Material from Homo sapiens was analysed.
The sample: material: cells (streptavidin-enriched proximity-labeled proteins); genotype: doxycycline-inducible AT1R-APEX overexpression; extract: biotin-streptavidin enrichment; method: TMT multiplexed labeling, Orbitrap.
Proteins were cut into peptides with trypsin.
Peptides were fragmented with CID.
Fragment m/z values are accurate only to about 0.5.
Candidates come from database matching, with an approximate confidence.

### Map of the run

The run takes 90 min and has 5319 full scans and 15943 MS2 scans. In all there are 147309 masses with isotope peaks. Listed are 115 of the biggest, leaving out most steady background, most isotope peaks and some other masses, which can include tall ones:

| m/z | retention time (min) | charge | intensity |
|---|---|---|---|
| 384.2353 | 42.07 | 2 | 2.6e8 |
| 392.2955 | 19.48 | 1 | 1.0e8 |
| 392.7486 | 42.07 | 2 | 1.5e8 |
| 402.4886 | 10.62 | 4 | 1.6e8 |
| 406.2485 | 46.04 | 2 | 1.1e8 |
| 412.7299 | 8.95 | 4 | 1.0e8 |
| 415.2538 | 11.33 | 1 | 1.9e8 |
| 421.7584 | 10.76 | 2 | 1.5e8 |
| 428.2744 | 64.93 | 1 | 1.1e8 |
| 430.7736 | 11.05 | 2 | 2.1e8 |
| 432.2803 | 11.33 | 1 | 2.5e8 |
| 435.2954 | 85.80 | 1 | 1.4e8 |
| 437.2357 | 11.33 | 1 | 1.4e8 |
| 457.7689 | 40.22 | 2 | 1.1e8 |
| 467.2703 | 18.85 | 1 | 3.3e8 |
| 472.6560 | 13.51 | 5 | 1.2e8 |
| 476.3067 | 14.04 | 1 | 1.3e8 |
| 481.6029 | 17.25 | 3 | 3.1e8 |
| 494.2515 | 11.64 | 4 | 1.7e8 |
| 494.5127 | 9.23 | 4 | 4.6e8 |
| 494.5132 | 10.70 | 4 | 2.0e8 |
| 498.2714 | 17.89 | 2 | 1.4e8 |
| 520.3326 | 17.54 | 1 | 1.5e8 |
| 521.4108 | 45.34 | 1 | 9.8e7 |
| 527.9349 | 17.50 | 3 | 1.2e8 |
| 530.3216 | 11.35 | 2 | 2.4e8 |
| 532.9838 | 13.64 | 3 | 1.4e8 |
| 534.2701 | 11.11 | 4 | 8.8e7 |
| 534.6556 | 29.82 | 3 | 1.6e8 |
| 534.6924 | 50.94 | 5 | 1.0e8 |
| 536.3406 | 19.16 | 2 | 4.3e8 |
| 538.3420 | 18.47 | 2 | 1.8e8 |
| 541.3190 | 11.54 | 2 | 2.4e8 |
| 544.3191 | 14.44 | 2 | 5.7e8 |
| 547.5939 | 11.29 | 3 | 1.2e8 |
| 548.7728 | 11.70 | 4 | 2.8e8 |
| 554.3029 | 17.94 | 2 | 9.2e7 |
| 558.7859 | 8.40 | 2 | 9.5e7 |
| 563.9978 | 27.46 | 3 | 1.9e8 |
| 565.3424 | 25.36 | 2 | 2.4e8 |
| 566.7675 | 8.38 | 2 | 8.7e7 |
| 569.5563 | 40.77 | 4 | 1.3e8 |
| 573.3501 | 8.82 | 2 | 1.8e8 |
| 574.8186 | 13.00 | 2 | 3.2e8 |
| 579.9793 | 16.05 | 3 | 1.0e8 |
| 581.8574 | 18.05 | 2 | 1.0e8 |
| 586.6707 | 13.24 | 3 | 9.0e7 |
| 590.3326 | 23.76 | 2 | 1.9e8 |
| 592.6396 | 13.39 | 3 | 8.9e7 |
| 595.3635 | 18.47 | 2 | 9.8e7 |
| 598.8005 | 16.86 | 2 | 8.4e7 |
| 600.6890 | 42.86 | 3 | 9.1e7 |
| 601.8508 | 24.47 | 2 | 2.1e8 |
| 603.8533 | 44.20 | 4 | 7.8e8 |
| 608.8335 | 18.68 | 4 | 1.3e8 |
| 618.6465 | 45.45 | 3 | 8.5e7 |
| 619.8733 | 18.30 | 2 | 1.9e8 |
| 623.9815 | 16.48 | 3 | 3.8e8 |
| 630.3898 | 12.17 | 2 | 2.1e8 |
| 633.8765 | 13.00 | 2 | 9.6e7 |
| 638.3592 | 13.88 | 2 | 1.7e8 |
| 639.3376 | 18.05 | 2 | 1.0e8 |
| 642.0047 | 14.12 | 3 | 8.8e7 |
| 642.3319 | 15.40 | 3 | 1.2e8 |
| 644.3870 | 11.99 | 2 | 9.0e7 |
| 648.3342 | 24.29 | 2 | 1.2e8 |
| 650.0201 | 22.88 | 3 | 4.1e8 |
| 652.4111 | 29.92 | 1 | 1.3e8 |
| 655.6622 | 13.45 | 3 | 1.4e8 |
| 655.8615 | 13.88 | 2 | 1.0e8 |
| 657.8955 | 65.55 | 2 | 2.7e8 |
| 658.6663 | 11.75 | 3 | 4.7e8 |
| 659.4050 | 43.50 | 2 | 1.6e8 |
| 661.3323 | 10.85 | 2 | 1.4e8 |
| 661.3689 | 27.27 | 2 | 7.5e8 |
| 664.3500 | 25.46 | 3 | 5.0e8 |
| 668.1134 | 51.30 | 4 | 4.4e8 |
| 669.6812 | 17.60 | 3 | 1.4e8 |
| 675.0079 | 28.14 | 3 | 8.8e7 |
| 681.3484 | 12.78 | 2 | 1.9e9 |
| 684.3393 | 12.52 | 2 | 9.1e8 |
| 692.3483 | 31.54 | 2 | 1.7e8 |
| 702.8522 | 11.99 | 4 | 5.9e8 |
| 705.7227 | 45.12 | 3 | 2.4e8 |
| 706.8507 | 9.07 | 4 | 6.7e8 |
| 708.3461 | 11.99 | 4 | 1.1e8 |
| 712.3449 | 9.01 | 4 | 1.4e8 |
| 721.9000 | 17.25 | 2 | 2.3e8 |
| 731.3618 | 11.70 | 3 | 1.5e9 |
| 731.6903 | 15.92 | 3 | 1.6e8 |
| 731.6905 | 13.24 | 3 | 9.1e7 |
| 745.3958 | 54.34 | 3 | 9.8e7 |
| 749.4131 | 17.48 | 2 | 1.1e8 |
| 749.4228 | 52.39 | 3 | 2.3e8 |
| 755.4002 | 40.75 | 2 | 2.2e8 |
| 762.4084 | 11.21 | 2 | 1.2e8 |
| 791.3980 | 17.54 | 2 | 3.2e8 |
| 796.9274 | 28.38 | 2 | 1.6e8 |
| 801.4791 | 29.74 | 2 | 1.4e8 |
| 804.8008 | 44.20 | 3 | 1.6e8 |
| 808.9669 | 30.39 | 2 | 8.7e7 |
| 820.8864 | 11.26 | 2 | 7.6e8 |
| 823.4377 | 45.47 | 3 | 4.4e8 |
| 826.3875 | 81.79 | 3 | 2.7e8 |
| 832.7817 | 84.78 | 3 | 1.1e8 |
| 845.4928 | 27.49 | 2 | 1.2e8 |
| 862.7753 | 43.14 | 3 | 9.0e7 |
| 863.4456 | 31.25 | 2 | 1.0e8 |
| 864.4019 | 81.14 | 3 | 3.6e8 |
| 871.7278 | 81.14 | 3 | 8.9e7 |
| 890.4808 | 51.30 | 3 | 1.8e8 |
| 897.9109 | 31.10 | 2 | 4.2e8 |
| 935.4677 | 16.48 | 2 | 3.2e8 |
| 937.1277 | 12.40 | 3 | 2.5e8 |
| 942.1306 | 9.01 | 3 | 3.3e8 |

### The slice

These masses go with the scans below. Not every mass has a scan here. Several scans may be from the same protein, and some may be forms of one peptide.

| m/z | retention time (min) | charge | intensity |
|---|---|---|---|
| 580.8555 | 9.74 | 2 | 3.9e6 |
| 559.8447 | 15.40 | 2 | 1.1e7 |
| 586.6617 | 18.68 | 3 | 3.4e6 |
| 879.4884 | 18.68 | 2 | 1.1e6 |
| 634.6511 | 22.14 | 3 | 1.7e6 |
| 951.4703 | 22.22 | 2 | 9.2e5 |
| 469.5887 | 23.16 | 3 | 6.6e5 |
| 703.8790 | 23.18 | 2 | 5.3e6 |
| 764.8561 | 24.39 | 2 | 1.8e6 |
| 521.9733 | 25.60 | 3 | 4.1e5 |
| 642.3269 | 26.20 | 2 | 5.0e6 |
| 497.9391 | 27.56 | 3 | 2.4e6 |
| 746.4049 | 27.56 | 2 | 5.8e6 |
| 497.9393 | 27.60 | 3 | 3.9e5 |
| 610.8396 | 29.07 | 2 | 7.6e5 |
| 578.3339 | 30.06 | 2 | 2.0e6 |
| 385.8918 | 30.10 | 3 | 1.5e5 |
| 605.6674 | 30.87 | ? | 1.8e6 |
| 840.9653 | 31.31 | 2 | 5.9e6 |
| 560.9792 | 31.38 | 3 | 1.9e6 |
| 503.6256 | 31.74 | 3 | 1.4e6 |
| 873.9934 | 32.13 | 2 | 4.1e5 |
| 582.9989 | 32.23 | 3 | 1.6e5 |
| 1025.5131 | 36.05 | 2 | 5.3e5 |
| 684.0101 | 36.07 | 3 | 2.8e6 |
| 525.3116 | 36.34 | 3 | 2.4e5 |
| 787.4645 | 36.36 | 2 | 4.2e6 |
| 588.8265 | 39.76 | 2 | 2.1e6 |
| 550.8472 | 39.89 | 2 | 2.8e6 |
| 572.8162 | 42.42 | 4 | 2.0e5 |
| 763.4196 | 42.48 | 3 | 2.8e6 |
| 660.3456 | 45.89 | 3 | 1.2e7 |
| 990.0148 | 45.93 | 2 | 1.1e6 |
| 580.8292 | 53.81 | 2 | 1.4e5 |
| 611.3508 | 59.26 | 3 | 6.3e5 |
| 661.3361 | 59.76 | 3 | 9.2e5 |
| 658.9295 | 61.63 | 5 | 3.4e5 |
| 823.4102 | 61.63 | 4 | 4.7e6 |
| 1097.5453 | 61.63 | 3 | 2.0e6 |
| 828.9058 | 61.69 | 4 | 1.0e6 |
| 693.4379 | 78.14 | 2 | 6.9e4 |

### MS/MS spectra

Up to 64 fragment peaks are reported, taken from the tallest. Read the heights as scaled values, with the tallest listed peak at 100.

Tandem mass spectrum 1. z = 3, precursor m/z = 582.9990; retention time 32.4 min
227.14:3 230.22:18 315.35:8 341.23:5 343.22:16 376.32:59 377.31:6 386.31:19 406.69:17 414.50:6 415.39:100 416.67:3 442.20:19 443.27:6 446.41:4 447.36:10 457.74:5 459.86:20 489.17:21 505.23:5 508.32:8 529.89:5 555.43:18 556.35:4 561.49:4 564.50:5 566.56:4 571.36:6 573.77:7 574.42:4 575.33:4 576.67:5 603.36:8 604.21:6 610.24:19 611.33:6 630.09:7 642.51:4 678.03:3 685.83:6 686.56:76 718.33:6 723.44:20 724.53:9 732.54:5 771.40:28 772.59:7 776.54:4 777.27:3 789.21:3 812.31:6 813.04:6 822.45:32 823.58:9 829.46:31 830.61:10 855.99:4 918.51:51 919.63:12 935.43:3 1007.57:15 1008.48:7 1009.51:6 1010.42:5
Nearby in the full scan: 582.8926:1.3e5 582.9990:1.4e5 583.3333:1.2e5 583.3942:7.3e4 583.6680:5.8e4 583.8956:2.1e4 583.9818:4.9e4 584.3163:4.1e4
Peak annotations: y1 +K[TMT6plex] at 376.32, y3 +NI at 603.36, y4 +E at 732.54, y5 +P at 829.46, y5^2 at 415.39, b4 at 642.51, b5 +E at 771.40, b5^2 at 386.31, b6 +F at 918.51, b6^2 at 459.86, b7^2 +P at 508.32, b10^2 +ENI at 686.56, y5-17^2 or y5-18^2 at 406.69, y6^2 or y2 at 489.17, b5 isotope at 772.59, y5 isotope at 830.61, b6 isotope at 919.63
Proposed sequence: [TMT6plex]-NGIQEFPENIK[TMT6plex] [99%]
From: Erbin (ERBIN, Q96RT1)

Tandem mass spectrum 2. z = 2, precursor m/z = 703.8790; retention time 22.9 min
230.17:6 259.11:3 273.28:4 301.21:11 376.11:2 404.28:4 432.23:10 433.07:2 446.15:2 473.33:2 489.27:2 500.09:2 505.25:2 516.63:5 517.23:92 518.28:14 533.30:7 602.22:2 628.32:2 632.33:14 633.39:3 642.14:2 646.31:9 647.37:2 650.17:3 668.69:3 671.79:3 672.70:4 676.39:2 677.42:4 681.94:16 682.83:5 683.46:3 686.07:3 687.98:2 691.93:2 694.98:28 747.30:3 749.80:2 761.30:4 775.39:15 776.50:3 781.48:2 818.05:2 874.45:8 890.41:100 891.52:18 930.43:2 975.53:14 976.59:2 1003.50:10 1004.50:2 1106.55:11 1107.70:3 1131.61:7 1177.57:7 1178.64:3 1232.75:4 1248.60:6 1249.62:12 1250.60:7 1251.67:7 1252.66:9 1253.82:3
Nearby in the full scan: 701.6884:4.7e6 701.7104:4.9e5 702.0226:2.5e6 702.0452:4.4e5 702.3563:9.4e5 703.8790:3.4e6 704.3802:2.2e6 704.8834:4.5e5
Peak annotations: y4 at 517.23, y5 +D at 632.33, y6 +E at 761.30, y7 +L at 874.45, y8 +T at 975.53, y9 +M at 1106.55, b1 +[TMT6plex]-A at 301.21, b2 +M at 432.23, b3 +T at 533.30, b4 +L at 646.31, b5 +E at 775.39, b6 +D at 890.41, b7 +I at 1003.50, b8 +Q at 1131.61, b9 +T at 1232.75, y2-17 at 259.11, b4-18 at 628.32, a1 at 273.28, a3 at 505.25, p-18^2 at 694.98, b2 isotope at 433.07, y4 isotope at 518.28, y5 isotope at 633.39, b4 isotope at 647.37, b5 isotope at 776.50, b6 isotope at 891.52, y8 isotope at 976.59, b7 isotope at 1004.50, y9 isotope at 1107.70
Proposed sequence: [TMT6plex]-AMTLEDIQTR [99%]
From: Tyrosine-protein phosphatase non-receptor type 13 (PTPN13, Q12923)

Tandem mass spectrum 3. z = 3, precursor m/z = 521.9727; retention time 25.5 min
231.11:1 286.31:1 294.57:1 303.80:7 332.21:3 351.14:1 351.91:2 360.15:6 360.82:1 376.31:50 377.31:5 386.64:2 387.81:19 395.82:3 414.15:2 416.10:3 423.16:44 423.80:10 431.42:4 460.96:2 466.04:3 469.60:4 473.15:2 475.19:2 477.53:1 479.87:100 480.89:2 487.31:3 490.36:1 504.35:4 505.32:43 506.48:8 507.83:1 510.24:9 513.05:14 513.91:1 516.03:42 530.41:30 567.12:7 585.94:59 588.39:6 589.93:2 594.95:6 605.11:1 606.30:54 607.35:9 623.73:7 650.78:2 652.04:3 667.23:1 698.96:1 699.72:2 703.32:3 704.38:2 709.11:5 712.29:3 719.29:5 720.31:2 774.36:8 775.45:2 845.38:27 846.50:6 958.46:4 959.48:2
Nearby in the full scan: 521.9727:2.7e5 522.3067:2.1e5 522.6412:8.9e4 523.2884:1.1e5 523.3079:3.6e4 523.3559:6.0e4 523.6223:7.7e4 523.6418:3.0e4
Peak annotations: y1 +K[TMT6plex] at 376.31, y2 +E at 505.32, y3 +T at 606.30, y3^2 at 303.80, y4 +I at 719.29, y4^2 at 360.15, y5^2 +A at 395.82, y6^2 +A at 431.42, b5 at 703.32, b6 +A at 774.36, b6^2 at 387.81, b7 +A at 845.38, b7^2 at 423.16, b8 +I at 958.46, b8^2 at 479.87, b9^2 +T at 530.41, b10^2 +E at 594.95, y2-18 at 487.31, y3-18 at 588.39, b10-18^2 at 585.94, p-18^3 at 516.03, y1 isotope at 377.31, y2 isotope at 506.48, y3 isotope at 607.35, b5 isotope at 704.38, y4 isotope at 720.31, b6 isotope at 775.45, b7 isotope at 846.50, b8 isotope at 959.48
Proposed sequence: [TMT6plex]-SDGTIAAITEK[TMT6plex] [99%]
From: Sodium- and chloride-dependent GABA transporter 3 (SLC6A11, P48066)

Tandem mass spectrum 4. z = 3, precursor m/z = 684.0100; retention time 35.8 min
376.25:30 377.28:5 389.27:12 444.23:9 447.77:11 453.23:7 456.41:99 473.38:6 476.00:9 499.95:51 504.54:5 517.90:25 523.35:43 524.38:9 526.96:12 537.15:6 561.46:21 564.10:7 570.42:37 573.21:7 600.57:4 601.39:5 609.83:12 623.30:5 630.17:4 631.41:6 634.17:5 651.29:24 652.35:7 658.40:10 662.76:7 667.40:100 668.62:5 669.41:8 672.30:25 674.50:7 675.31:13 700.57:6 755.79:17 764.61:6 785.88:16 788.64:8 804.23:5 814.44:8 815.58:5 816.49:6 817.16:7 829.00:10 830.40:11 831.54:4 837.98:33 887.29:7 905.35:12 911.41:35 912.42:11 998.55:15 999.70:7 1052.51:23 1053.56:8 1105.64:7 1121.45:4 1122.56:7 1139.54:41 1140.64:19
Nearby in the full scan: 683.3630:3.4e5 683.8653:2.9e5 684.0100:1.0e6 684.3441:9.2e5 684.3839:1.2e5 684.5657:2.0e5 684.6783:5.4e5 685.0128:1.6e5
Peak annotations: y1 +K[TMT6plex] at 376.25, y2 +F at 523.35, y3 +Q at 651.29, y4 +Y at 814.44, y5 +P at 911.41, y5^2 at 456.41, y6 +S at 998.55, y6^2 at 499.95, b5 at 804.23, b6 +T at 905.35, b6^2 at 453.23, b7 +F at 1052.51, b7^2 at 526.96, b8 +S at 1139.54, b8^2 at 570.42, b12^2 at 837.98, b6-18^2 at 444.23, b7-18^2 at 517.90, b8-18 at 1121.45, b9-18^2 at 609.83, b12-18^2 at 829.00, b8-18^2 or b3 at 561.46, y1 isotope at 377.28, y2 isotope at 524.38, y3 isotope at 652.35, y4 isotope at 815.58, y5 isotope at 912.42, y6 isotope at 999.70, b7 isotope at 1053.56, b8 isotope at 1140.64
Proposed sequence: [TMT6plex]-EDSENTFSPYQFK[TMT6plex] [99%]
From: Tyrosine-protein phosphatase non-receptor type 13 (PTPN13, Q12923)

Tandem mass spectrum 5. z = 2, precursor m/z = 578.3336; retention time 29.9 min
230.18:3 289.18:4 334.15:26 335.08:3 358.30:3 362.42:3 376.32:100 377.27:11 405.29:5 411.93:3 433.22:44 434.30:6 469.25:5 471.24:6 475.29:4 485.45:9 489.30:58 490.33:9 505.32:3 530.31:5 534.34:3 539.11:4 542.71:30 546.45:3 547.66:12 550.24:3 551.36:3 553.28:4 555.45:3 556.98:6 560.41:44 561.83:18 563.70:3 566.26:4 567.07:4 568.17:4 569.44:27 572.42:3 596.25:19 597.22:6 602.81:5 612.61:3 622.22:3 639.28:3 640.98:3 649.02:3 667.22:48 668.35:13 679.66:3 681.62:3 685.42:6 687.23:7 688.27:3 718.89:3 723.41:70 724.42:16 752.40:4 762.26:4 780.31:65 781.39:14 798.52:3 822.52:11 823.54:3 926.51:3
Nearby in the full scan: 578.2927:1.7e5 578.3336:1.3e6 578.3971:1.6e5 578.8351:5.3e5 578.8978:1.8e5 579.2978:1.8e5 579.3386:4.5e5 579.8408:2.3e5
Peak annotations: y1 +K[TMT6plex] at 376.32, y2 +I at 489.30, y3 +A at 560.41, y4 +Y at 723.41, y5 +V at 822.52, y6^2 +F at 485.45, b3 +DAF at 334.15, b4 +V at 433.22, b5 +Y at 596.25, b6 +A at 667.22, b7 +I at 780.31, y1-18 at 358.30, a6 at 639.28, a7 at 752.40, p-18^2 at 569.44, y1 isotope at 377.27, b4 isotope at 434.30, y2 isotope at 490.33, b5 isotope at 597.22, b6 isotope at 668.35, y4 isotope at 724.42, b7 isotope at 781.39, y5 isotope at 823.54
Proposed sequence: DAFVYAIK[TMT6plex] [99%]
From: Transmembrane 9 superfamily member 3 (TM9SF3, Q9HD45)

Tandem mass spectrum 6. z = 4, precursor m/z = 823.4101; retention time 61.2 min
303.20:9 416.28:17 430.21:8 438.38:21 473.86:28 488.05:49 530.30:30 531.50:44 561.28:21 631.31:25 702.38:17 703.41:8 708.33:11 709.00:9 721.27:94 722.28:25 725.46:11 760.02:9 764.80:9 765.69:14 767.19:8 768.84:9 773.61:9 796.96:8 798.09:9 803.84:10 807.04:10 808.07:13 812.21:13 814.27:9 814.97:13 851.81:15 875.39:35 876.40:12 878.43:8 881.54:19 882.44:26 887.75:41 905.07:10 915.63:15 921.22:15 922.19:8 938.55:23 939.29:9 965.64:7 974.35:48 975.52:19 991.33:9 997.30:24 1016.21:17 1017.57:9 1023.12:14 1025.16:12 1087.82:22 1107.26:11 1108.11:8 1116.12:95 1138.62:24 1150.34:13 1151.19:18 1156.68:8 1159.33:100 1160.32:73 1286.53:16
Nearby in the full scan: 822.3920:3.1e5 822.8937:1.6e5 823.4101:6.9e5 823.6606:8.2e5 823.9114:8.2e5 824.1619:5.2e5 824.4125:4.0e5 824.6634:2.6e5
Peak annotations: y2 +QR at 303.20, y3 +L at 416.28, y4 +N at 530.30, y5 +T at 631.31, y6 +A at 702.38, y13^2 at 708.33, y14^2 +L at 764.80, y16^2 +LL at 878.43, y22^2 at 1159.33, b2 +[TMT6plex]-EA at 430.21, b3 +M at 561.28, b4 +C[Carbamidomethyl] at 721.27, b6 +PG at 875.39, b16^2 at 938.55, b17^2 or b7 at 974.35, y6 isotope at 703.41, b4 isotope at 722.28, b6 isotope at 876.40
Proposed sequence: [TMT6plex]-EAMC[Carbamidomethyl]PGVSGEDSSLLLATQVEGQATNLQR [99%]
From: Junction plakoglobin (JUP, P14923)

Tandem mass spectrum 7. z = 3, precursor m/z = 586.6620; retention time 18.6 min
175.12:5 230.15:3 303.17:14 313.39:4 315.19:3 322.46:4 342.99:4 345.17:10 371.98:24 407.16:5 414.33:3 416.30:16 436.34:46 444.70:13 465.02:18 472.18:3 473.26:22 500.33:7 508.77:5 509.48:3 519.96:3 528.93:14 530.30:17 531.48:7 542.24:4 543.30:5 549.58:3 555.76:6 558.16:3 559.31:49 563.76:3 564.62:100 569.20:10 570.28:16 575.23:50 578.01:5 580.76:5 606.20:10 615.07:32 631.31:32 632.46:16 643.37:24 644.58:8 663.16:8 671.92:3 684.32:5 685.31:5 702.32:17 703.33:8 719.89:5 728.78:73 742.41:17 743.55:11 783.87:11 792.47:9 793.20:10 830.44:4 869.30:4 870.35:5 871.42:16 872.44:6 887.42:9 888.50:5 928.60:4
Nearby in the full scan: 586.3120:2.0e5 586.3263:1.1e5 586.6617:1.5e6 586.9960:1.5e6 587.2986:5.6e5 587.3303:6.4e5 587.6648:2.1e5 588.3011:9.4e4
Against scan 6, this peptide measures about 1532.65 Da lighter. The peaks in common include that scan's y2, y3, y4, y5 and y6.
Peak annotations: y1 +R at 175.12, y2 +Q at 303.17, y3 +L at 416.30, y4 +N at 530.30, y5 +T at 631.31, y6 +A at 702.32, y7 +Q at 830.44, y8 +G at 887.42, y8^2 at 444.70, y9^2 +E at 508.77, b2 +[TMT6plex]-LA at 414.33, b4 +TQ at 643.37, b5 +V at 742.41, b6 +E at 871.42, b6^2 at 436.34, b7 +G at 928.60, b7^2 at 465.02, b8^2 +Q at 528.93, b9^2 +A at 564.62, b10^2 +T at 615.07, b11^2 +N at 671.92, b12^2 +L at 728.78, b13^2 +Q at 792.47, y6-18 at 684.32, a1 at 315.19, y4 isotope at 531.48, y5 isotope at 632.46, y6 isotope at 703.33, b6 isotope at 872.44, y8 isotope at 888.50
Proposed sequence: [TMT6plex]-LATQVEGQATNLQR [99%]
From: Junction plakoglobin (JUP, P14923)

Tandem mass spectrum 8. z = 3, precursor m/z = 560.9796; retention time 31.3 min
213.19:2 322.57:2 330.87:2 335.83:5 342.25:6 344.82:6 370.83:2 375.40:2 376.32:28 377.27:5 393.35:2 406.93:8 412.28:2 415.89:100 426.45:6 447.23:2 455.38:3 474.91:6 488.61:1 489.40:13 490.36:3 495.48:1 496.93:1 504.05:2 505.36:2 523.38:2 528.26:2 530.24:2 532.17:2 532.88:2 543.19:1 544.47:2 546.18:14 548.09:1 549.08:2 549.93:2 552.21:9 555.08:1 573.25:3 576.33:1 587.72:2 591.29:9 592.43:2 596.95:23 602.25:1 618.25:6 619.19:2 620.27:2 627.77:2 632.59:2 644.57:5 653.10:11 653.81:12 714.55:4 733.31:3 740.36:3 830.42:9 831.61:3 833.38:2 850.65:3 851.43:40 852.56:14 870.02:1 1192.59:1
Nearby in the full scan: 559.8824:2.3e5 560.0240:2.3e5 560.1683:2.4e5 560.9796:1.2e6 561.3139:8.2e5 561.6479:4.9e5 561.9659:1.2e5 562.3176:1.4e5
Peak annotations: y1 +K[TMT6plex] at 376.32, y2 +L at 489.40, y3 +E at 618.25, y4 +D at 733.31, y5 +P at 830.42, y5^2 at 415.89, y7^2 +PY at 546.18, b3 +[TMT6plex]-YPT at 591.29, b5 +PY at 851.43, b5^2 at 426.45, b6^2 +P at 474.91, b7^2 +D at 532.17, b8^2 +E at 596.95, b9^2 +L at 653.81, y5-18^2 at 406.93, b3-18 at 573.25, b7-18^2 at 523.38, y1 isotope at 377.27, b3 isotope at 592.43, y3 isotope at 619.19, y5 isotope at 831.61, b5 isotope at 852.56
Proposed sequence: [TMT6plex]-YPTPYPDELK[TMT6plex] [98%]
From: Erbin (ERBIN, Q96RT1)

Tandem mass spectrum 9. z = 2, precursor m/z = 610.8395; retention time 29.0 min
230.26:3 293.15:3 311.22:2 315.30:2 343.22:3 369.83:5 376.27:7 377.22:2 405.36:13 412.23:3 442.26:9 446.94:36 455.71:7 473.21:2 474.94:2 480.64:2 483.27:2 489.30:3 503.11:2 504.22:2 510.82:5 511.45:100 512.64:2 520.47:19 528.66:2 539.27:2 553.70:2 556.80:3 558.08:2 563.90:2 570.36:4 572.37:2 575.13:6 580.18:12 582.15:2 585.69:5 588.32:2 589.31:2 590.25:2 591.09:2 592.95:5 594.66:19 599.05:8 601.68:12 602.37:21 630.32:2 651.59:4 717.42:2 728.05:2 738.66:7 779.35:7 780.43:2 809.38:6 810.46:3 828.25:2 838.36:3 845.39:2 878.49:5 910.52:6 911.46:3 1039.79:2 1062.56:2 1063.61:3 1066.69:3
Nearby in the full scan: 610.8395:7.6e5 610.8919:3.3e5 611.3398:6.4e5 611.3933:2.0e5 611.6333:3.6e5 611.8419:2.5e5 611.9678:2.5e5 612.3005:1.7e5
Peak annotations: y3 +TEY at 412.23, y4 +A at 483.27, y7 +PAQ at 779.35, b2 +[TMT6plex]-VL at 442.26, b3 +P at 539.27, b6 +AQA at 809.38, b7 +T at 910.52, y2-18 at 293.15, a3 at 511.45, p-18^2 at 601.68, y7 isotope at 780.43, b6 isotope at 810.46, b7 isotope at 911.46
Proposed sequence: [TMT6plex]-VLPAQATEY [98%]
From: Staphylococcal nuclease domain-containing protein 1 (SND1, Q7KZF4)

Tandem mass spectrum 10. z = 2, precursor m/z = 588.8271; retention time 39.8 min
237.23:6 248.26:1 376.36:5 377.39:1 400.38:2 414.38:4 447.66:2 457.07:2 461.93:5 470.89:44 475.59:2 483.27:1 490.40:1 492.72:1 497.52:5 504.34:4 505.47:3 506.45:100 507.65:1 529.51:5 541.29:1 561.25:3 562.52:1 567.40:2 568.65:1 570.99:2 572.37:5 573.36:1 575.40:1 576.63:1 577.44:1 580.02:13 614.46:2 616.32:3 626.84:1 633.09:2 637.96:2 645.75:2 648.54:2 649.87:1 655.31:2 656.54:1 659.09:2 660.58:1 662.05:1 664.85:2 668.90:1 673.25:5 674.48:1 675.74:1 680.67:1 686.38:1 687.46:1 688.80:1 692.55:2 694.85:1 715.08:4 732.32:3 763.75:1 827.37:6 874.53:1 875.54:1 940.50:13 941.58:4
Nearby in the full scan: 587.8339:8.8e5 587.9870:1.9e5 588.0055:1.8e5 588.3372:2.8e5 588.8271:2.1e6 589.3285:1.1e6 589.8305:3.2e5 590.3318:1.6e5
Peak annotations: y2 +AF at 237.23, y5 +PGL at 504.34, y6 +G at 561.25, b4 at 616.32, b5 +G at 673.25, b7 +PG at 827.37, b8 +L at 940.50, p-18^2 at 580.02, b8 isotope at 941.58
Proposed sequence: [TMT6plex]-VAESGPGLAF [99%]
From: Sodium- and chloride-dependent GABA transporter 3 (SLC6A11, P48066) (or a close relative)

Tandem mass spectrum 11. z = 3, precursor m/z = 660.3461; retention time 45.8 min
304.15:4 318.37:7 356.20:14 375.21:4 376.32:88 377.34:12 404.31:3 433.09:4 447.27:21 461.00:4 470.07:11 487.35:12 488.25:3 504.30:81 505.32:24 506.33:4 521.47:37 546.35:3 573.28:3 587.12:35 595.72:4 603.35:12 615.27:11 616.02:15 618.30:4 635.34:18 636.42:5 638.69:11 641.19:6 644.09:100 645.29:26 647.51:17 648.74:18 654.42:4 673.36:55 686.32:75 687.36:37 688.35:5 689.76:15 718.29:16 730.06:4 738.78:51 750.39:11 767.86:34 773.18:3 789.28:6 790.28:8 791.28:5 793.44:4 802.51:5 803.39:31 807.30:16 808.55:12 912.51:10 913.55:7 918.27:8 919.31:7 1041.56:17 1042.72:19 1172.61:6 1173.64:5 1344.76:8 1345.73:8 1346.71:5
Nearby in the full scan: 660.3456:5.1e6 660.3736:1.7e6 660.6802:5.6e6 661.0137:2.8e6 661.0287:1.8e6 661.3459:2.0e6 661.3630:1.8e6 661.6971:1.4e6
Peak annotations: y1 +K[TMT6plex] at 376.32, y2 +Q at 504.30, y3 +M at 635.34, y3^2 at 318.37, y4 +D at 750.39, y5 +G at 807.30, y5^2 at 404.31, y6^2 +M at 470.07, y9^2 +PEE at 647.51, b3 +[TMT6plex]-LET at 573.28, b4 +L at 686.32, b6 +PE at 912.51, b7 +E at 1041.56, b7^2 at 521.47, b8 +M at 1172.61, b8^2 at 587.12, b9^2 +G at 615.27, b10 +D at 1344.76, b11^2 +M at 738.78, b12^2 +Q at 802.51, y2-17 at 487.35, y3-17 at 618.30, y5-17 at 790.28, b12-18^2 at 793.44, p-18^3 at 654.42, y1 isotope at 377.34, y2-17 isotope at 488.25, y2 isotope at 505.32, y3 isotope at 636.42, b4 isotope at 687.36, b6 isotope at 913.55, b8 isotope at 1173.64, b10 isotope at 1345.73
Proposed sequence: [TMT6plex]-LETLPEEMGDMQK[TMT6plex] [99%]
From: Erbin (ERBIN, Q96RT1)

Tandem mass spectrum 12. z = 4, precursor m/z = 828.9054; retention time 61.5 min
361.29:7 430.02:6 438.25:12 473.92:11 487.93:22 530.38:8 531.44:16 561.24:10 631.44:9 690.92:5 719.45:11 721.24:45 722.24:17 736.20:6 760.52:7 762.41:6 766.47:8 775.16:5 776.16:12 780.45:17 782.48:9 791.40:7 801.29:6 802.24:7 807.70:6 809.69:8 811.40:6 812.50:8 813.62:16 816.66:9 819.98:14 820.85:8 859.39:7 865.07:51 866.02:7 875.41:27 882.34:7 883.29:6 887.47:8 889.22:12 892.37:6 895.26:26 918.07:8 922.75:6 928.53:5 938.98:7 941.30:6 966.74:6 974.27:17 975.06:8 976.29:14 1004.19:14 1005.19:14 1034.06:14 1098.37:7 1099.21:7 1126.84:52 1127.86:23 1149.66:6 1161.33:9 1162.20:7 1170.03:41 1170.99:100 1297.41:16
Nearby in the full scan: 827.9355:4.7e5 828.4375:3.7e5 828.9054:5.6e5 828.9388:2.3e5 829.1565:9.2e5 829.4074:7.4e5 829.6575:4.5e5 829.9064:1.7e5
Against scan 6, the neutral mass is about 21.98 Da heavier. Recurring here: scan 6's b2, b3, b4, b6, y4 and y5. Shifted by that mass, divided by the ion's charge: that scan's y13^2 to 719.45, y14^2 to 776.16, y16^2 to 889.22, y22^2 to 1170.03.
Peak annotations: y4 at 530.38, y5 +T at 631.44, y8 +GQA at 887.47, y13^2 at 719.45, y14^2 +L at 776.16, y16^2 +LL at 889.22, y18^2 +SS at 976.29, y21^2 +GED at 1126.84, y22^2 +S at 1170.03, b2 +[TMT6plex]-EA at 430.02, b3 +M at 561.24, b4 +C[Carbamidomethyl] at 721.24, b6 +PG at 875.41, b6^2 at 438.25, b7^2 +V at 487.93, b8^2 +S at 531.44, b7 or b17^2 at 974.27, b4 isotope at 722.24
Proposed sequence: [TMT6plex]-EAMC[Carbamidomethyl]PGVSGEDSSLLLATQVEGQATNLQR with a sodium ion in place of a proton (+21.982 Da) (unlocalised) [90%]
From: Junction plakoglobin (JUP, P14923)

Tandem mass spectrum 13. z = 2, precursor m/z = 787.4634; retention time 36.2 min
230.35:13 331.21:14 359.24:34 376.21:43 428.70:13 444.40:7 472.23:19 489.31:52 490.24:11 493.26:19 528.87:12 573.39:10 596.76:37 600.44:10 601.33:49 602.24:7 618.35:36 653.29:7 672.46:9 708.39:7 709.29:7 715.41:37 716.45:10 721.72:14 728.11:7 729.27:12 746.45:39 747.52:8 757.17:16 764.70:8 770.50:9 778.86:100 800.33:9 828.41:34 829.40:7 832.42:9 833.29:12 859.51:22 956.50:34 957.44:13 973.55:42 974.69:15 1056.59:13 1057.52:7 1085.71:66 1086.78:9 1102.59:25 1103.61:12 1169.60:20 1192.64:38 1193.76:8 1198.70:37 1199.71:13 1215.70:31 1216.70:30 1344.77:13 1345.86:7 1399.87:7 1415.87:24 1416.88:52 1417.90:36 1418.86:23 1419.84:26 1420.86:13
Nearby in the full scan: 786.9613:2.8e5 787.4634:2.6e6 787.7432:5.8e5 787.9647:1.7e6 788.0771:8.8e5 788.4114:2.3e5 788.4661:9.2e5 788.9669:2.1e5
Peak annotations: y1 +K[TMT6plex] at 376.21, y2 +L at 489.31, y3 +E at 618.35, y4 +Q at 746.45, y5 +L at 859.51, y6 +N at 973.55, y7 +E at 1102.59, y8 +L at 1215.70, b1 +[TMT6plex]-E at 359.24, b2 +L at 472.23, b3 +E at 601.33, b4 +N at 715.41, b5 +L at 828.41, b6 +Q at 956.50, b8 +EL at 1198.70, y3-18 at 600.44, a1 at 331.21, a2 at 444.40, a3 at 573.39, p-18^2 at 778.86, y2 isotope at 490.24, b3 isotope at 602.24, b4 isotope at 716.45, y4 isotope at 747.52, b5 isotope at 829.40, b6 isotope at 957.44, y6 isotope at 974.69, y7 isotope at 1103.61, b8 isotope at 1199.71
Proposed sequence: [TMT6plex]-ELENLQELK[TMT6plex] [99%]
From: Tyrosine-protein phosphatase non-receptor type 13 (PTPN13, Q12923)

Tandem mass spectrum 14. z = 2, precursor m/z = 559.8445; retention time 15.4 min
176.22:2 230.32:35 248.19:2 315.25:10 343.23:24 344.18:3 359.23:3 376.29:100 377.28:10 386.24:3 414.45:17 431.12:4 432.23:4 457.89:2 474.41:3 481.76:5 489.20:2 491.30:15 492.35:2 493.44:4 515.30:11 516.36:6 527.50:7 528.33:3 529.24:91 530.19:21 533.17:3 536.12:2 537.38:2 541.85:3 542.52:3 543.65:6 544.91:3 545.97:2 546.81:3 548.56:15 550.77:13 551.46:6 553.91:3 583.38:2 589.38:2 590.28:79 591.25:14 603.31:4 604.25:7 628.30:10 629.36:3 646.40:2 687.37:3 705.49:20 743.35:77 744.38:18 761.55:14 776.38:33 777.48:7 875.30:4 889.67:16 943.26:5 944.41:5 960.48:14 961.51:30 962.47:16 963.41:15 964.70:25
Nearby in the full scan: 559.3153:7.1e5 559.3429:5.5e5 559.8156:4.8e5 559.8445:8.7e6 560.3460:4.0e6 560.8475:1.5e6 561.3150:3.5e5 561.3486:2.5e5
Peak annotations: no ion series assigned
Proposed sequence: none found

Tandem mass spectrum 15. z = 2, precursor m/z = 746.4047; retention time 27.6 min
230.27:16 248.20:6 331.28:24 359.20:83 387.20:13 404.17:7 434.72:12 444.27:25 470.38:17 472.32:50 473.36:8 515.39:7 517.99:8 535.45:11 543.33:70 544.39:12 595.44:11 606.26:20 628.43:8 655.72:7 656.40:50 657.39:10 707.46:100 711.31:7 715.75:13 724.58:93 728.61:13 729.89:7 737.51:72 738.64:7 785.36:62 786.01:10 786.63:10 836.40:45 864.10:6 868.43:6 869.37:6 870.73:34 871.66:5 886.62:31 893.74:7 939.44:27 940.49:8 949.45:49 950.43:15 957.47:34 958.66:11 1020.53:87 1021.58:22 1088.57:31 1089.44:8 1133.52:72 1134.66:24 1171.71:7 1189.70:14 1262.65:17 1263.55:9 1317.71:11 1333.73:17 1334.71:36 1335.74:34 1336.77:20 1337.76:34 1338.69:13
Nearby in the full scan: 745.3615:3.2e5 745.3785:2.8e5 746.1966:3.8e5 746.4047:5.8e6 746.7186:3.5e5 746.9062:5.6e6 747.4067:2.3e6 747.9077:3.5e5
Peak annotations: y3 +TQR at 404.17, y4 +M at 535.45, y5 +A at 606.26, y6 +T at 707.46, y7 +E at 836.40, y8 +L at 949.45, y9 +A at 1020.53, y10 +I at 1133.52, b1 +[TMT6plex]-E at 359.20, b2 +I at 472.32, b3 +A at 543.33, b4 +L at 656.40, b5 +E at 785.36, b6 +T at 886.62, b7 +A at 957.47, b8 +M at 1088.57, b9 +T at 1189.70, b10 +Q at 1317.71, y3-17 at 387.20, b6-18 at 868.43, b7-18 at 939.44, b9-18 at 1171.71, a1 at 331.28, a2 at 444.27, a3 at 515.39, a4 at 628.43, p-18^2 at 737.51, b2 isotope at 473.36, b3 isotope at 544.39, b4 isotope at 657.39, b7-18 isotope at 940.49, y8 isotope at 950.43, b7 isotope at 958.66, y9 isotope at 1021.58, b8 isotope at 1089.44, y10 isotope at 1134.66
Proposed sequence: [TMT6plex]-EIALETAMTQR [99%]
From: Tyrosine-protein phosphatase non-receptor type 13 (PTPN13, Q12923)

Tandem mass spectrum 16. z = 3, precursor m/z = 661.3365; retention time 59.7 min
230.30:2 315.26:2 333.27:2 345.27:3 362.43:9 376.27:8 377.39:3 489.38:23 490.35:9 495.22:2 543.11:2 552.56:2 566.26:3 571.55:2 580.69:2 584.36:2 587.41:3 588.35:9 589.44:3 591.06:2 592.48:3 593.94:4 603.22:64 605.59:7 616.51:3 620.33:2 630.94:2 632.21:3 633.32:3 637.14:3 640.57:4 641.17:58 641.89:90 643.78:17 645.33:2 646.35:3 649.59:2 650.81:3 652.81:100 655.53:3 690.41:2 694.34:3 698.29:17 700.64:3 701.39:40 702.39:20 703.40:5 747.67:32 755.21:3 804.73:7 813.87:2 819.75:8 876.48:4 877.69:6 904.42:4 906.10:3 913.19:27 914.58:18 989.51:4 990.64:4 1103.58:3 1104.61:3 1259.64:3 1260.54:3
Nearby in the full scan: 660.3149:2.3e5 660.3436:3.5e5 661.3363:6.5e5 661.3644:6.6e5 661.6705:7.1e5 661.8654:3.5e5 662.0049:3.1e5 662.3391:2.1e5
Peak annotations: y1 +K[TMT6plex] at 376.27, y2 +L at 489.38, y4 +PD at 701.39, y8^2 at 616.51, y9^2 +Y at 698.29, y11^2 +NE at 819.75, b1 +[TMT6plex]-D at 345.27, b3 +NE at 588.35, b8^2 at 641.17, b10^2 +PD at 747.67, y3-17 at 587.41, y1 isotope at 377.39, y2 isotope at 490.35, b3 isotope at 589.44, y4 isotope at 702.39
Proposed sequence: [TMT6plex]-DNEYFFVDPDLK[TMT6plex], carrying a sodium ion in place of a proton (+21.982 Da) at an undetermined site [40%]
From: Tyrosine-protein phosphatase non-receptor type 13 (PTPN13, Q12923), if the peptide is right

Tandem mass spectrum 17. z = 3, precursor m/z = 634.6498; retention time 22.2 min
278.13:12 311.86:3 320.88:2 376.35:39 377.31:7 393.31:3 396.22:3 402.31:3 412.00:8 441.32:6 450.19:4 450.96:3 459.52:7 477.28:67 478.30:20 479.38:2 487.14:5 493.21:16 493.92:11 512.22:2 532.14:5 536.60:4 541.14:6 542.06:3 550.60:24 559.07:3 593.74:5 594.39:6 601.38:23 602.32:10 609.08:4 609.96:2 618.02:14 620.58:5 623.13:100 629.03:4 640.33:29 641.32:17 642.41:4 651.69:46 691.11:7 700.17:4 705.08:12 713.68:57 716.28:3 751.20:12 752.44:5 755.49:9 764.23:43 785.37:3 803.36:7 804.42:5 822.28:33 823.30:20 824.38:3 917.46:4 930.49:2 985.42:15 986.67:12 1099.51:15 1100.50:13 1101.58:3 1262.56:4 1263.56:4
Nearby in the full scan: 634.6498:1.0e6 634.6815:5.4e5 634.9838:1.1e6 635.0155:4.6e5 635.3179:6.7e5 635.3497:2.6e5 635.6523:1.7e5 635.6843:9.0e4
Peak annotations: y1 +K[TMT6plex] at 376.35, y2 +T at 477.28, y3 +Y at 640.33, y4 +Y at 803.36, y5 +N at 917.46, b4 at 751.20, b5 +A at 822.28, b5^2 at 412.00, b6 +Y at 985.42, b6^2 at 493.21, b7 +N at 1099.51, b7^2 at 550.60, b8 +Y at 1262.56, b9^2 +Y at 713.68, b10^2 +T at 764.23, y4-18 at 785.37, a3 at 594.39, y1 isotope at 377.31, y2 isotope at 478.30, b5 isotope at 823.30, b7 isotope at 1100.50
Proposed sequence: [TMT6plex]-DYNEAYNYYTK[TMT6plex] [99%]
From: DnaJ homolog subfamily C member 7 (DNAJC7, Q99615)

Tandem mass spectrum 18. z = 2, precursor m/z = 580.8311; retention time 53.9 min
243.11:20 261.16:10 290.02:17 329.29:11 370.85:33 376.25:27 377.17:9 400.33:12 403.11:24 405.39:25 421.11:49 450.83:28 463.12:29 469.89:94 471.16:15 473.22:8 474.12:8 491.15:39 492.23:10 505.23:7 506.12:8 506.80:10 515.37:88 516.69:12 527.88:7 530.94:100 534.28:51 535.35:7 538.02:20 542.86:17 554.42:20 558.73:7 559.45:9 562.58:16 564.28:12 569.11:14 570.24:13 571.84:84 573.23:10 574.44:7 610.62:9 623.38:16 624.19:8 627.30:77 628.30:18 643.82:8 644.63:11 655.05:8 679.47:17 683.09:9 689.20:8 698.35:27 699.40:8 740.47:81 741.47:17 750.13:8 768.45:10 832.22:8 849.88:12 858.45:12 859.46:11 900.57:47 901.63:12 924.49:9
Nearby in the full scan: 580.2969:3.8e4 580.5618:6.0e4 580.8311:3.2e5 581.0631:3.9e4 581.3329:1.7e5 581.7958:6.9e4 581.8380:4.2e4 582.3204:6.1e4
Peak annotations: y2 +EL at 261.16, y3 +C[Carbamidomethyl] at 421.11, y4 +L at 534.28, b1 +[TMT6plex]-V at 329.29, b2 +A at 400.33, b3 +A at 471.16, b5 +GV at 627.30, b6 +L at 740.47, b7 +C[Carbamidomethyl] at 900.57, y2-18 at 243.11, y3-18 at 403.11, p-18^2 at 571.84, y4 isotope at 535.35, b5 isotope at 628.30, b6 isotope at 741.47, b7 isotope at 901.63
Proposed sequence: [TMT6plex]-VAAGVLC[Carbamidomethyl]EL [99%]
From: Junction plakoglobin (JUP, P14923) (or a close relative)

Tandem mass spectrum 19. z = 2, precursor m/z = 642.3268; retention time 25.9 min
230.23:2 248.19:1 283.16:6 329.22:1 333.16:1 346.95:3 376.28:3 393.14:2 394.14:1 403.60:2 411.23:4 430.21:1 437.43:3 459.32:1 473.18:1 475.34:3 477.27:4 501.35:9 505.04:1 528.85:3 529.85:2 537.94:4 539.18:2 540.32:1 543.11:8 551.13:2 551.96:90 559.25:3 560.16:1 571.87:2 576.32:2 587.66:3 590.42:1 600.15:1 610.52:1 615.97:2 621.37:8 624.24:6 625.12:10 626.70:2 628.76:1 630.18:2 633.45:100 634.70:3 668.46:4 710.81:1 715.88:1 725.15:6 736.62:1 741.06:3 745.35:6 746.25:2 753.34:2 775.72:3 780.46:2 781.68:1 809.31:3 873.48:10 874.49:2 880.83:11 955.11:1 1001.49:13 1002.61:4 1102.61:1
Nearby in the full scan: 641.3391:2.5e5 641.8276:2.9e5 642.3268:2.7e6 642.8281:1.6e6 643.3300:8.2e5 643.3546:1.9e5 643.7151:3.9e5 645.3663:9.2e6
Peak annotations: y2 +TY at 283.16, y3 +Q at 411.23, b3 +[TMT6plex]-VTE at 559.25, b4 +W at 745.35, b5 +Q at 873.48, b6 +Q at 1001.49, y3-18 at 393.14, p-18^2 at 633.45, b3 isotope at 560.16, b4 isotope at 746.25, b5 isotope at 874.49, b6 isotope at 1002.61
Proposed sequence: [TMT6plex]-VTEWQQTY [99%]
From: Junction plakoglobin (JUP, P14923)

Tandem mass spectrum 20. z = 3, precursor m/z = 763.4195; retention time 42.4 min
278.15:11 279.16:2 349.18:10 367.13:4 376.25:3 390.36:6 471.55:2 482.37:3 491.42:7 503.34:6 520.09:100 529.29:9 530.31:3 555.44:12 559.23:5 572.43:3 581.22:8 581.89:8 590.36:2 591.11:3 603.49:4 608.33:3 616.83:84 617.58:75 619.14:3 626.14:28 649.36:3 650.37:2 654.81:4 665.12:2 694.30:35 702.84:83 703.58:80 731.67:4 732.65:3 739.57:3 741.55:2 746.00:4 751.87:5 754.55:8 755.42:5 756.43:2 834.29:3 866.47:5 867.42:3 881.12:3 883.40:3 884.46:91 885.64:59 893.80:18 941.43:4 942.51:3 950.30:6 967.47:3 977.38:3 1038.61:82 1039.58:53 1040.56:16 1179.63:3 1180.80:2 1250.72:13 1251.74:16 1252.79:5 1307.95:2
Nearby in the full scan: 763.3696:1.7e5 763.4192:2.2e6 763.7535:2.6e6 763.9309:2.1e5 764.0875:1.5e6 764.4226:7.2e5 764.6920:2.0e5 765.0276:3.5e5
Peak annotations: y4 at 390.36, y5 +I at 503.34, y9 at 941.43, y10 +P at 1038.61, y10^2 at 520.09, y11^2 +A at 555.44, y14^2 +PPT at 702.84, b3 +[TMT6plex]-VSL at 529.29, b6 +PEE at 884.46, b9 +PPT at 1179.63, b10 +A at 1250.72, b10^2 at 626.14, b15^2 at 893.80, b4-18 at 608.33, b6-18 at 866.47, b10-18^2 at 616.83, b3 isotope at 530.31, b6-18 isotope at 867.42, b6 isotope at 885.64, y9 isotope at 942.51, y10 isotope at 1039.58
Proposed sequence: [TMT6plex]-VSLPEEPPTAPPQNVIASGR [99%]
From: Protein sidekick-2 (SDK2, Q58EX2)

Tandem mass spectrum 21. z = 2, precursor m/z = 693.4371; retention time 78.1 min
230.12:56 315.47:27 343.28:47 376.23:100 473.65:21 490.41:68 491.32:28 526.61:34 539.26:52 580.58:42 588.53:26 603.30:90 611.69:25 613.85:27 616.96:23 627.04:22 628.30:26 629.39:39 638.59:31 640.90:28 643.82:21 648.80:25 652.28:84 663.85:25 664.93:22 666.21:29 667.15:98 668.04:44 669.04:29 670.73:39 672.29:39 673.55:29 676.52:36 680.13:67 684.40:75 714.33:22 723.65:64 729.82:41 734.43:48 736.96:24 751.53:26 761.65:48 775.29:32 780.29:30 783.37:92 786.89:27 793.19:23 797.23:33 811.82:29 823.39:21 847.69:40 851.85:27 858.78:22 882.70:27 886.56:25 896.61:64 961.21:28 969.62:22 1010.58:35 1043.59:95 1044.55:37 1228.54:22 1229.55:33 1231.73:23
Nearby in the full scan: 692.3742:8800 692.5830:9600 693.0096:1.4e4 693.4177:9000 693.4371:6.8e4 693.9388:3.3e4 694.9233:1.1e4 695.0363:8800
Peak annotations: y1 +K[TMT6plex] at 376.23, y2 +Y at 539.26, y3 +L at 652.28, y4 +M at 783.37, y5 +I at 896.61, y6 +F at 1043.59, b1 +[TMT6plex]-I at 343.28, b2 +F at 490.41, b3 +I at 603.30, b4 +M at 734.43, b5 +L at 847.69, b6 +Y at 1010.58, p-18^2 at 684.40, b2 isotope at 491.32, y6 isotope at 1044.55
Proposed sequence: [TMT6plex]-IFIMLYK[TMT6plex] [99%]
From: Phospholipase D1 (PLD1, Q13393)

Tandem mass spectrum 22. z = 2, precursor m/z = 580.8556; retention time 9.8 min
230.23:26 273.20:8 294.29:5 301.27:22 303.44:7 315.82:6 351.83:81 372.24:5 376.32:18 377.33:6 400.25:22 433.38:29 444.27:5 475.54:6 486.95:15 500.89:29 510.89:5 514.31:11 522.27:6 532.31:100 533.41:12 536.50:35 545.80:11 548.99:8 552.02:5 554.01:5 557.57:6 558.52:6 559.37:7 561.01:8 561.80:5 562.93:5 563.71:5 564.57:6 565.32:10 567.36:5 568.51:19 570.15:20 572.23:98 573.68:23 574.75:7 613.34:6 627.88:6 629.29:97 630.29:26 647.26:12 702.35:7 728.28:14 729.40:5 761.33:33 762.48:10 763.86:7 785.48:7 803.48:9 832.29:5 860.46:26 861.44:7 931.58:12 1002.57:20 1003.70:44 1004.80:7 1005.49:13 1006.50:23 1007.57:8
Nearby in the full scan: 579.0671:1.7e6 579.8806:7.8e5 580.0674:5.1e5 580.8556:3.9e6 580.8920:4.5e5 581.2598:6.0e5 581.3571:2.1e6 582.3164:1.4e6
Peak annotations: y1 +K[TMT6plex] at 376.32, y2 +G at 433.38, y3 +V at 532.31, y4 +D at 647.26, y5 +N at 761.33, y6 +V at 860.46, b1 +[TMT6plex]-A at 301.27, b2 +V at 400.25, b3 +N at 514.31, b4 +D at 629.29, b5 +V at 728.28, b6 +G at 785.48, a1 at 273.20, a2 at 372.24, p-18^2 at 572.23, y1 isotope at 377.33, y3 isotope at 533.41, b4 isotope at 630.29, b5 isotope at 729.40, y5 isotope at 762.48, y6 isotope at 861.44
Proposed sequence: [TMT6plex]-AVNDVGK[TMT6plex] [99%]
From: Protein sidekick-2 (SDK2, Q58EX2)

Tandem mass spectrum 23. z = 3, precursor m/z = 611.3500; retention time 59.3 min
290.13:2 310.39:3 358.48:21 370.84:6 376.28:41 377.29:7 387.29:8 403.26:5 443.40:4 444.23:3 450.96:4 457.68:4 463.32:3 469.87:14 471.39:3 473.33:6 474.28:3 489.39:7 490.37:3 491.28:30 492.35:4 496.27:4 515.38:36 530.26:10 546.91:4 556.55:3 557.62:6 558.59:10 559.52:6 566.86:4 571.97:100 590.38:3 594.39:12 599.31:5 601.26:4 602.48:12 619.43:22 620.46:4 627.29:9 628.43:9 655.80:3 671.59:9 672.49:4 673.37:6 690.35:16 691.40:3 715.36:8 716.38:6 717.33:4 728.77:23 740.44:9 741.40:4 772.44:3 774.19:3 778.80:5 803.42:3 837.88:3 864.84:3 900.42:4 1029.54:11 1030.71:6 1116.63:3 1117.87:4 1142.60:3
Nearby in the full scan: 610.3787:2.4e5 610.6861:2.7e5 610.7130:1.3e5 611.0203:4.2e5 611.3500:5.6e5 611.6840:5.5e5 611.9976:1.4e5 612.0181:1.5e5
Relative to scan 18, the neutral mass is about 671.38 Da heavier. Recurring here: that scan's b3, b5, b6 and b7.
Peak annotations: y1 +K[TMT6plex] at 376.28, y2 +D at 491.28, y3 +Q at 619.43, y4 +A at 690.35, y5 +L at 803.42, y7^2 +C[Carbamidomethyl]E at 546.91, b3 +[TMT6plex]-VAA at 471.39, b5 +GV at 627.29, b6 +L at 740.44, b6^2 at 370.84, b7 +C[Carbamidomethyl] at 900.42, b8 +E at 1029.54, b8^2 at 515.38, b9 +L at 1142.60, b9^2 at 571.97, b11^2 +AQ at 671.59, b12^2 +D at 728.77, y2-18 at 473.33, y8-18^2 at 594.39, y1 isotope at 377.29, y2 isotope at 492.35, y3 isotope at 620.46, y4 isotope at 691.40, b6 isotope at 741.40, b8 isotope at 1030.71
Proposed sequence: [TMT6plex]-VAAGVLC[Carbamidomethyl]ELAQDK[TMT6plex] [99%]
From: Junction plakoglobin (JUP, P14923) (or a close relative)

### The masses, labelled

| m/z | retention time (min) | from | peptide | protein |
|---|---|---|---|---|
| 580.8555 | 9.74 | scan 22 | [TMT6plex]-AVNDVGK[TMT6plex] | SDK2 |
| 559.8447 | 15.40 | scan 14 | no label | - |
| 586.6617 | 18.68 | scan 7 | [TMT6plex]-LATQVEGQATNLQR | JUP |
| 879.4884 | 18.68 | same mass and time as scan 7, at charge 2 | [TMT6plex]-LATQVEGQATNLQR | JUP |
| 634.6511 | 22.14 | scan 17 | [TMT6plex]-DYNEAYNYYTK[TMT6plex] | DNAJC7 |
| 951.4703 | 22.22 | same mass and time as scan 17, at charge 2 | [TMT6plex]-DYNEAYNYYTK[TMT6plex] | DNAJC7 |
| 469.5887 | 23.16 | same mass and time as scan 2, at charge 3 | [TMT6plex]-AMTLEDIQTR | PTPN13 |
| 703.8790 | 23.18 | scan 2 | [TMT6plex]-AMTLEDIQTR | PTPN13 |
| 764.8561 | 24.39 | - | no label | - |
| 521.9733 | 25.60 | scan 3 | [TMT6plex]-SDGTIAAITEK[TMT6plex] | SLC6A11 |
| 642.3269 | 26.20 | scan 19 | [TMT6plex]-VTEWQQTY | JUP |
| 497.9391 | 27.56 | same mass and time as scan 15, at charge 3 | [TMT6plex]-EIALETAMTQR | PTPN13 |
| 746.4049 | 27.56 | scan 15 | [TMT6plex]-EIALETAMTQR | PTPN13 |
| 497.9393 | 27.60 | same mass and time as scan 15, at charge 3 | [TMT6plex]-EIALETAMTQR | PTPN13 |
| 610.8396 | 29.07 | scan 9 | [TMT6plex]-VLPAQATEY | SND1 |
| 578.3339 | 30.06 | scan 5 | DAFVYAIK[TMT6plex] | TM9SF3 |
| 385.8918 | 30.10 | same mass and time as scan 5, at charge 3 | DAFVYAIK[TMT6plex] | TM9SF3 |
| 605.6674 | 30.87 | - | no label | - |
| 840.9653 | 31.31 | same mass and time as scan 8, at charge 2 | [TMT6plex]-YPTPYPDELK[TMT6plex] | ERBIN |
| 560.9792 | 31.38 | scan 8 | [TMT6plex]-YPTPYPDELK[TMT6plex] | ERBIN |
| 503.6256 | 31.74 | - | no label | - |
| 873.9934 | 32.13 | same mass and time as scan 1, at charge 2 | [TMT6plex]-NGIQEFPENIK[TMT6plex] | ERBIN |
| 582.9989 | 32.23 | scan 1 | [TMT6plex]-NGIQEFPENIK[TMT6plex] | ERBIN |
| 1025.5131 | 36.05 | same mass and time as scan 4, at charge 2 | [TMT6plex]-EDSENTFSPYQFK[TMT6plex] | PTPN13 |
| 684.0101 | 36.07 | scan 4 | [TMT6plex]-EDSENTFSPYQFK[TMT6plex] | PTPN13 |
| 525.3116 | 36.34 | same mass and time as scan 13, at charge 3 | [TMT6plex]-ELENLQELK[TMT6plex] | PTPN13 |
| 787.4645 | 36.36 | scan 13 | [TMT6plex]-ELENLQELK[TMT6plex] | PTPN13 |
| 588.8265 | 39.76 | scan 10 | [TMT6plex]-VAESGPGLAF | SLC6A11 (or a close relative) |
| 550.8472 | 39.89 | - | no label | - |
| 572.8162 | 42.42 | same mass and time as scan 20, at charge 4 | [TMT6plex]-VSLPEEPPTAPPQNVIASGR | SDK2 |
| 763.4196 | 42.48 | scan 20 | [TMT6plex]-VSLPEEPPTAPPQNVIASGR | SDK2 |
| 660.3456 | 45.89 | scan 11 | [TMT6plex]-LETLPEEMGDMQK[TMT6plex] | ERBIN |
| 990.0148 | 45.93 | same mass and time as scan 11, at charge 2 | [TMT6plex]-LETLPEEMGDMQK[TMT6plex] | ERBIN |
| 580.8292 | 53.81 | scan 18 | [TMT6plex]-VAAGVLC[Carbamidomethyl]EL | JUP (or a close relative) |
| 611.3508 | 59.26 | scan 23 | [TMT6plex]-VAAGVLC[Carbamidomethyl]ELAQDK[TMT6plex] | JUP (or a close relative) |
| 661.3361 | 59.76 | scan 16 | [TMT6plex]-DNEYFFVDPDLK[TMT6plex], carrying a sodium ion in place of a proton (+21.982 Da) at an undetermined site (only a guess) | PTPN13, if the peptide is right |
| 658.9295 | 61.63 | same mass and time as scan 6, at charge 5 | [TMT6plex]-EAMC[Carbamidomethyl]PGVSGEDSSLLLATQVEGQATNLQR | JUP |
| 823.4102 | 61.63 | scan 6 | [TMT6plex]-EAMC[Carbamidomethyl]PGVSGEDSSLLLATQVEGQATNLQR | JUP |
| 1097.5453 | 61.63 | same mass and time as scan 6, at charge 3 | [TMT6plex]-EAMC[Carbamidomethyl]PGVSGEDSSLLLATQVEGQATNLQR | JUP |
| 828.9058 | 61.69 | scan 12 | [TMT6plex]-EAMC[Carbamidomethyl]PGVSGEDSSLLLATQVEGQATNLQR and a sodium ion in place of a proton (+21.982 Da), position not fixed by the fragments | JUP |
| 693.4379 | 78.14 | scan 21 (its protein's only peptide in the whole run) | [TMT6plex]-IFIMLYK[TMT6plex] | PLD1 (rests on one peptide) |

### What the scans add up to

- Scans 1, 8 and 11: 3 peptides of Erbin (ERBIN, Q96RT1). These scans cover residues 102-112, 357-369 and 483-492 of its 1412 residues.
- Scans 2, 4, 13 and 15: 4 peptides of Tyrosine-protein phosphatase non-receptor type 13 (PTPN13, Q12923). These scans cover residues 266-278, 523-533, 2216-2224 and 2354-2363 of its 2485 residues. Scan 16 may belong here too.
- Scans 3 and 10: 2 peptides of Sodium- and chloride-dependent GABA transporter 3 (SLC6A11, P48066). These scans cover residues 370-379 and 618-628 of its 632 residues. 1 of the peptides could also come from a close relative.
- Scans 6, 7, 12, 18, 19 and 23: 5 peptides of Junction plakoglobin (JUP, P14923). These scans cover residues 13-20, 87-115 and 603-615 of its 745 residues. 2 of the peptides could also come from a close relative.
- Scans 20 and 22: 2 peptides of Protein sidekick-2 (SDK2, Q58EX2). These scans cover residues 667-673 and 683-702 of its 2172 residues.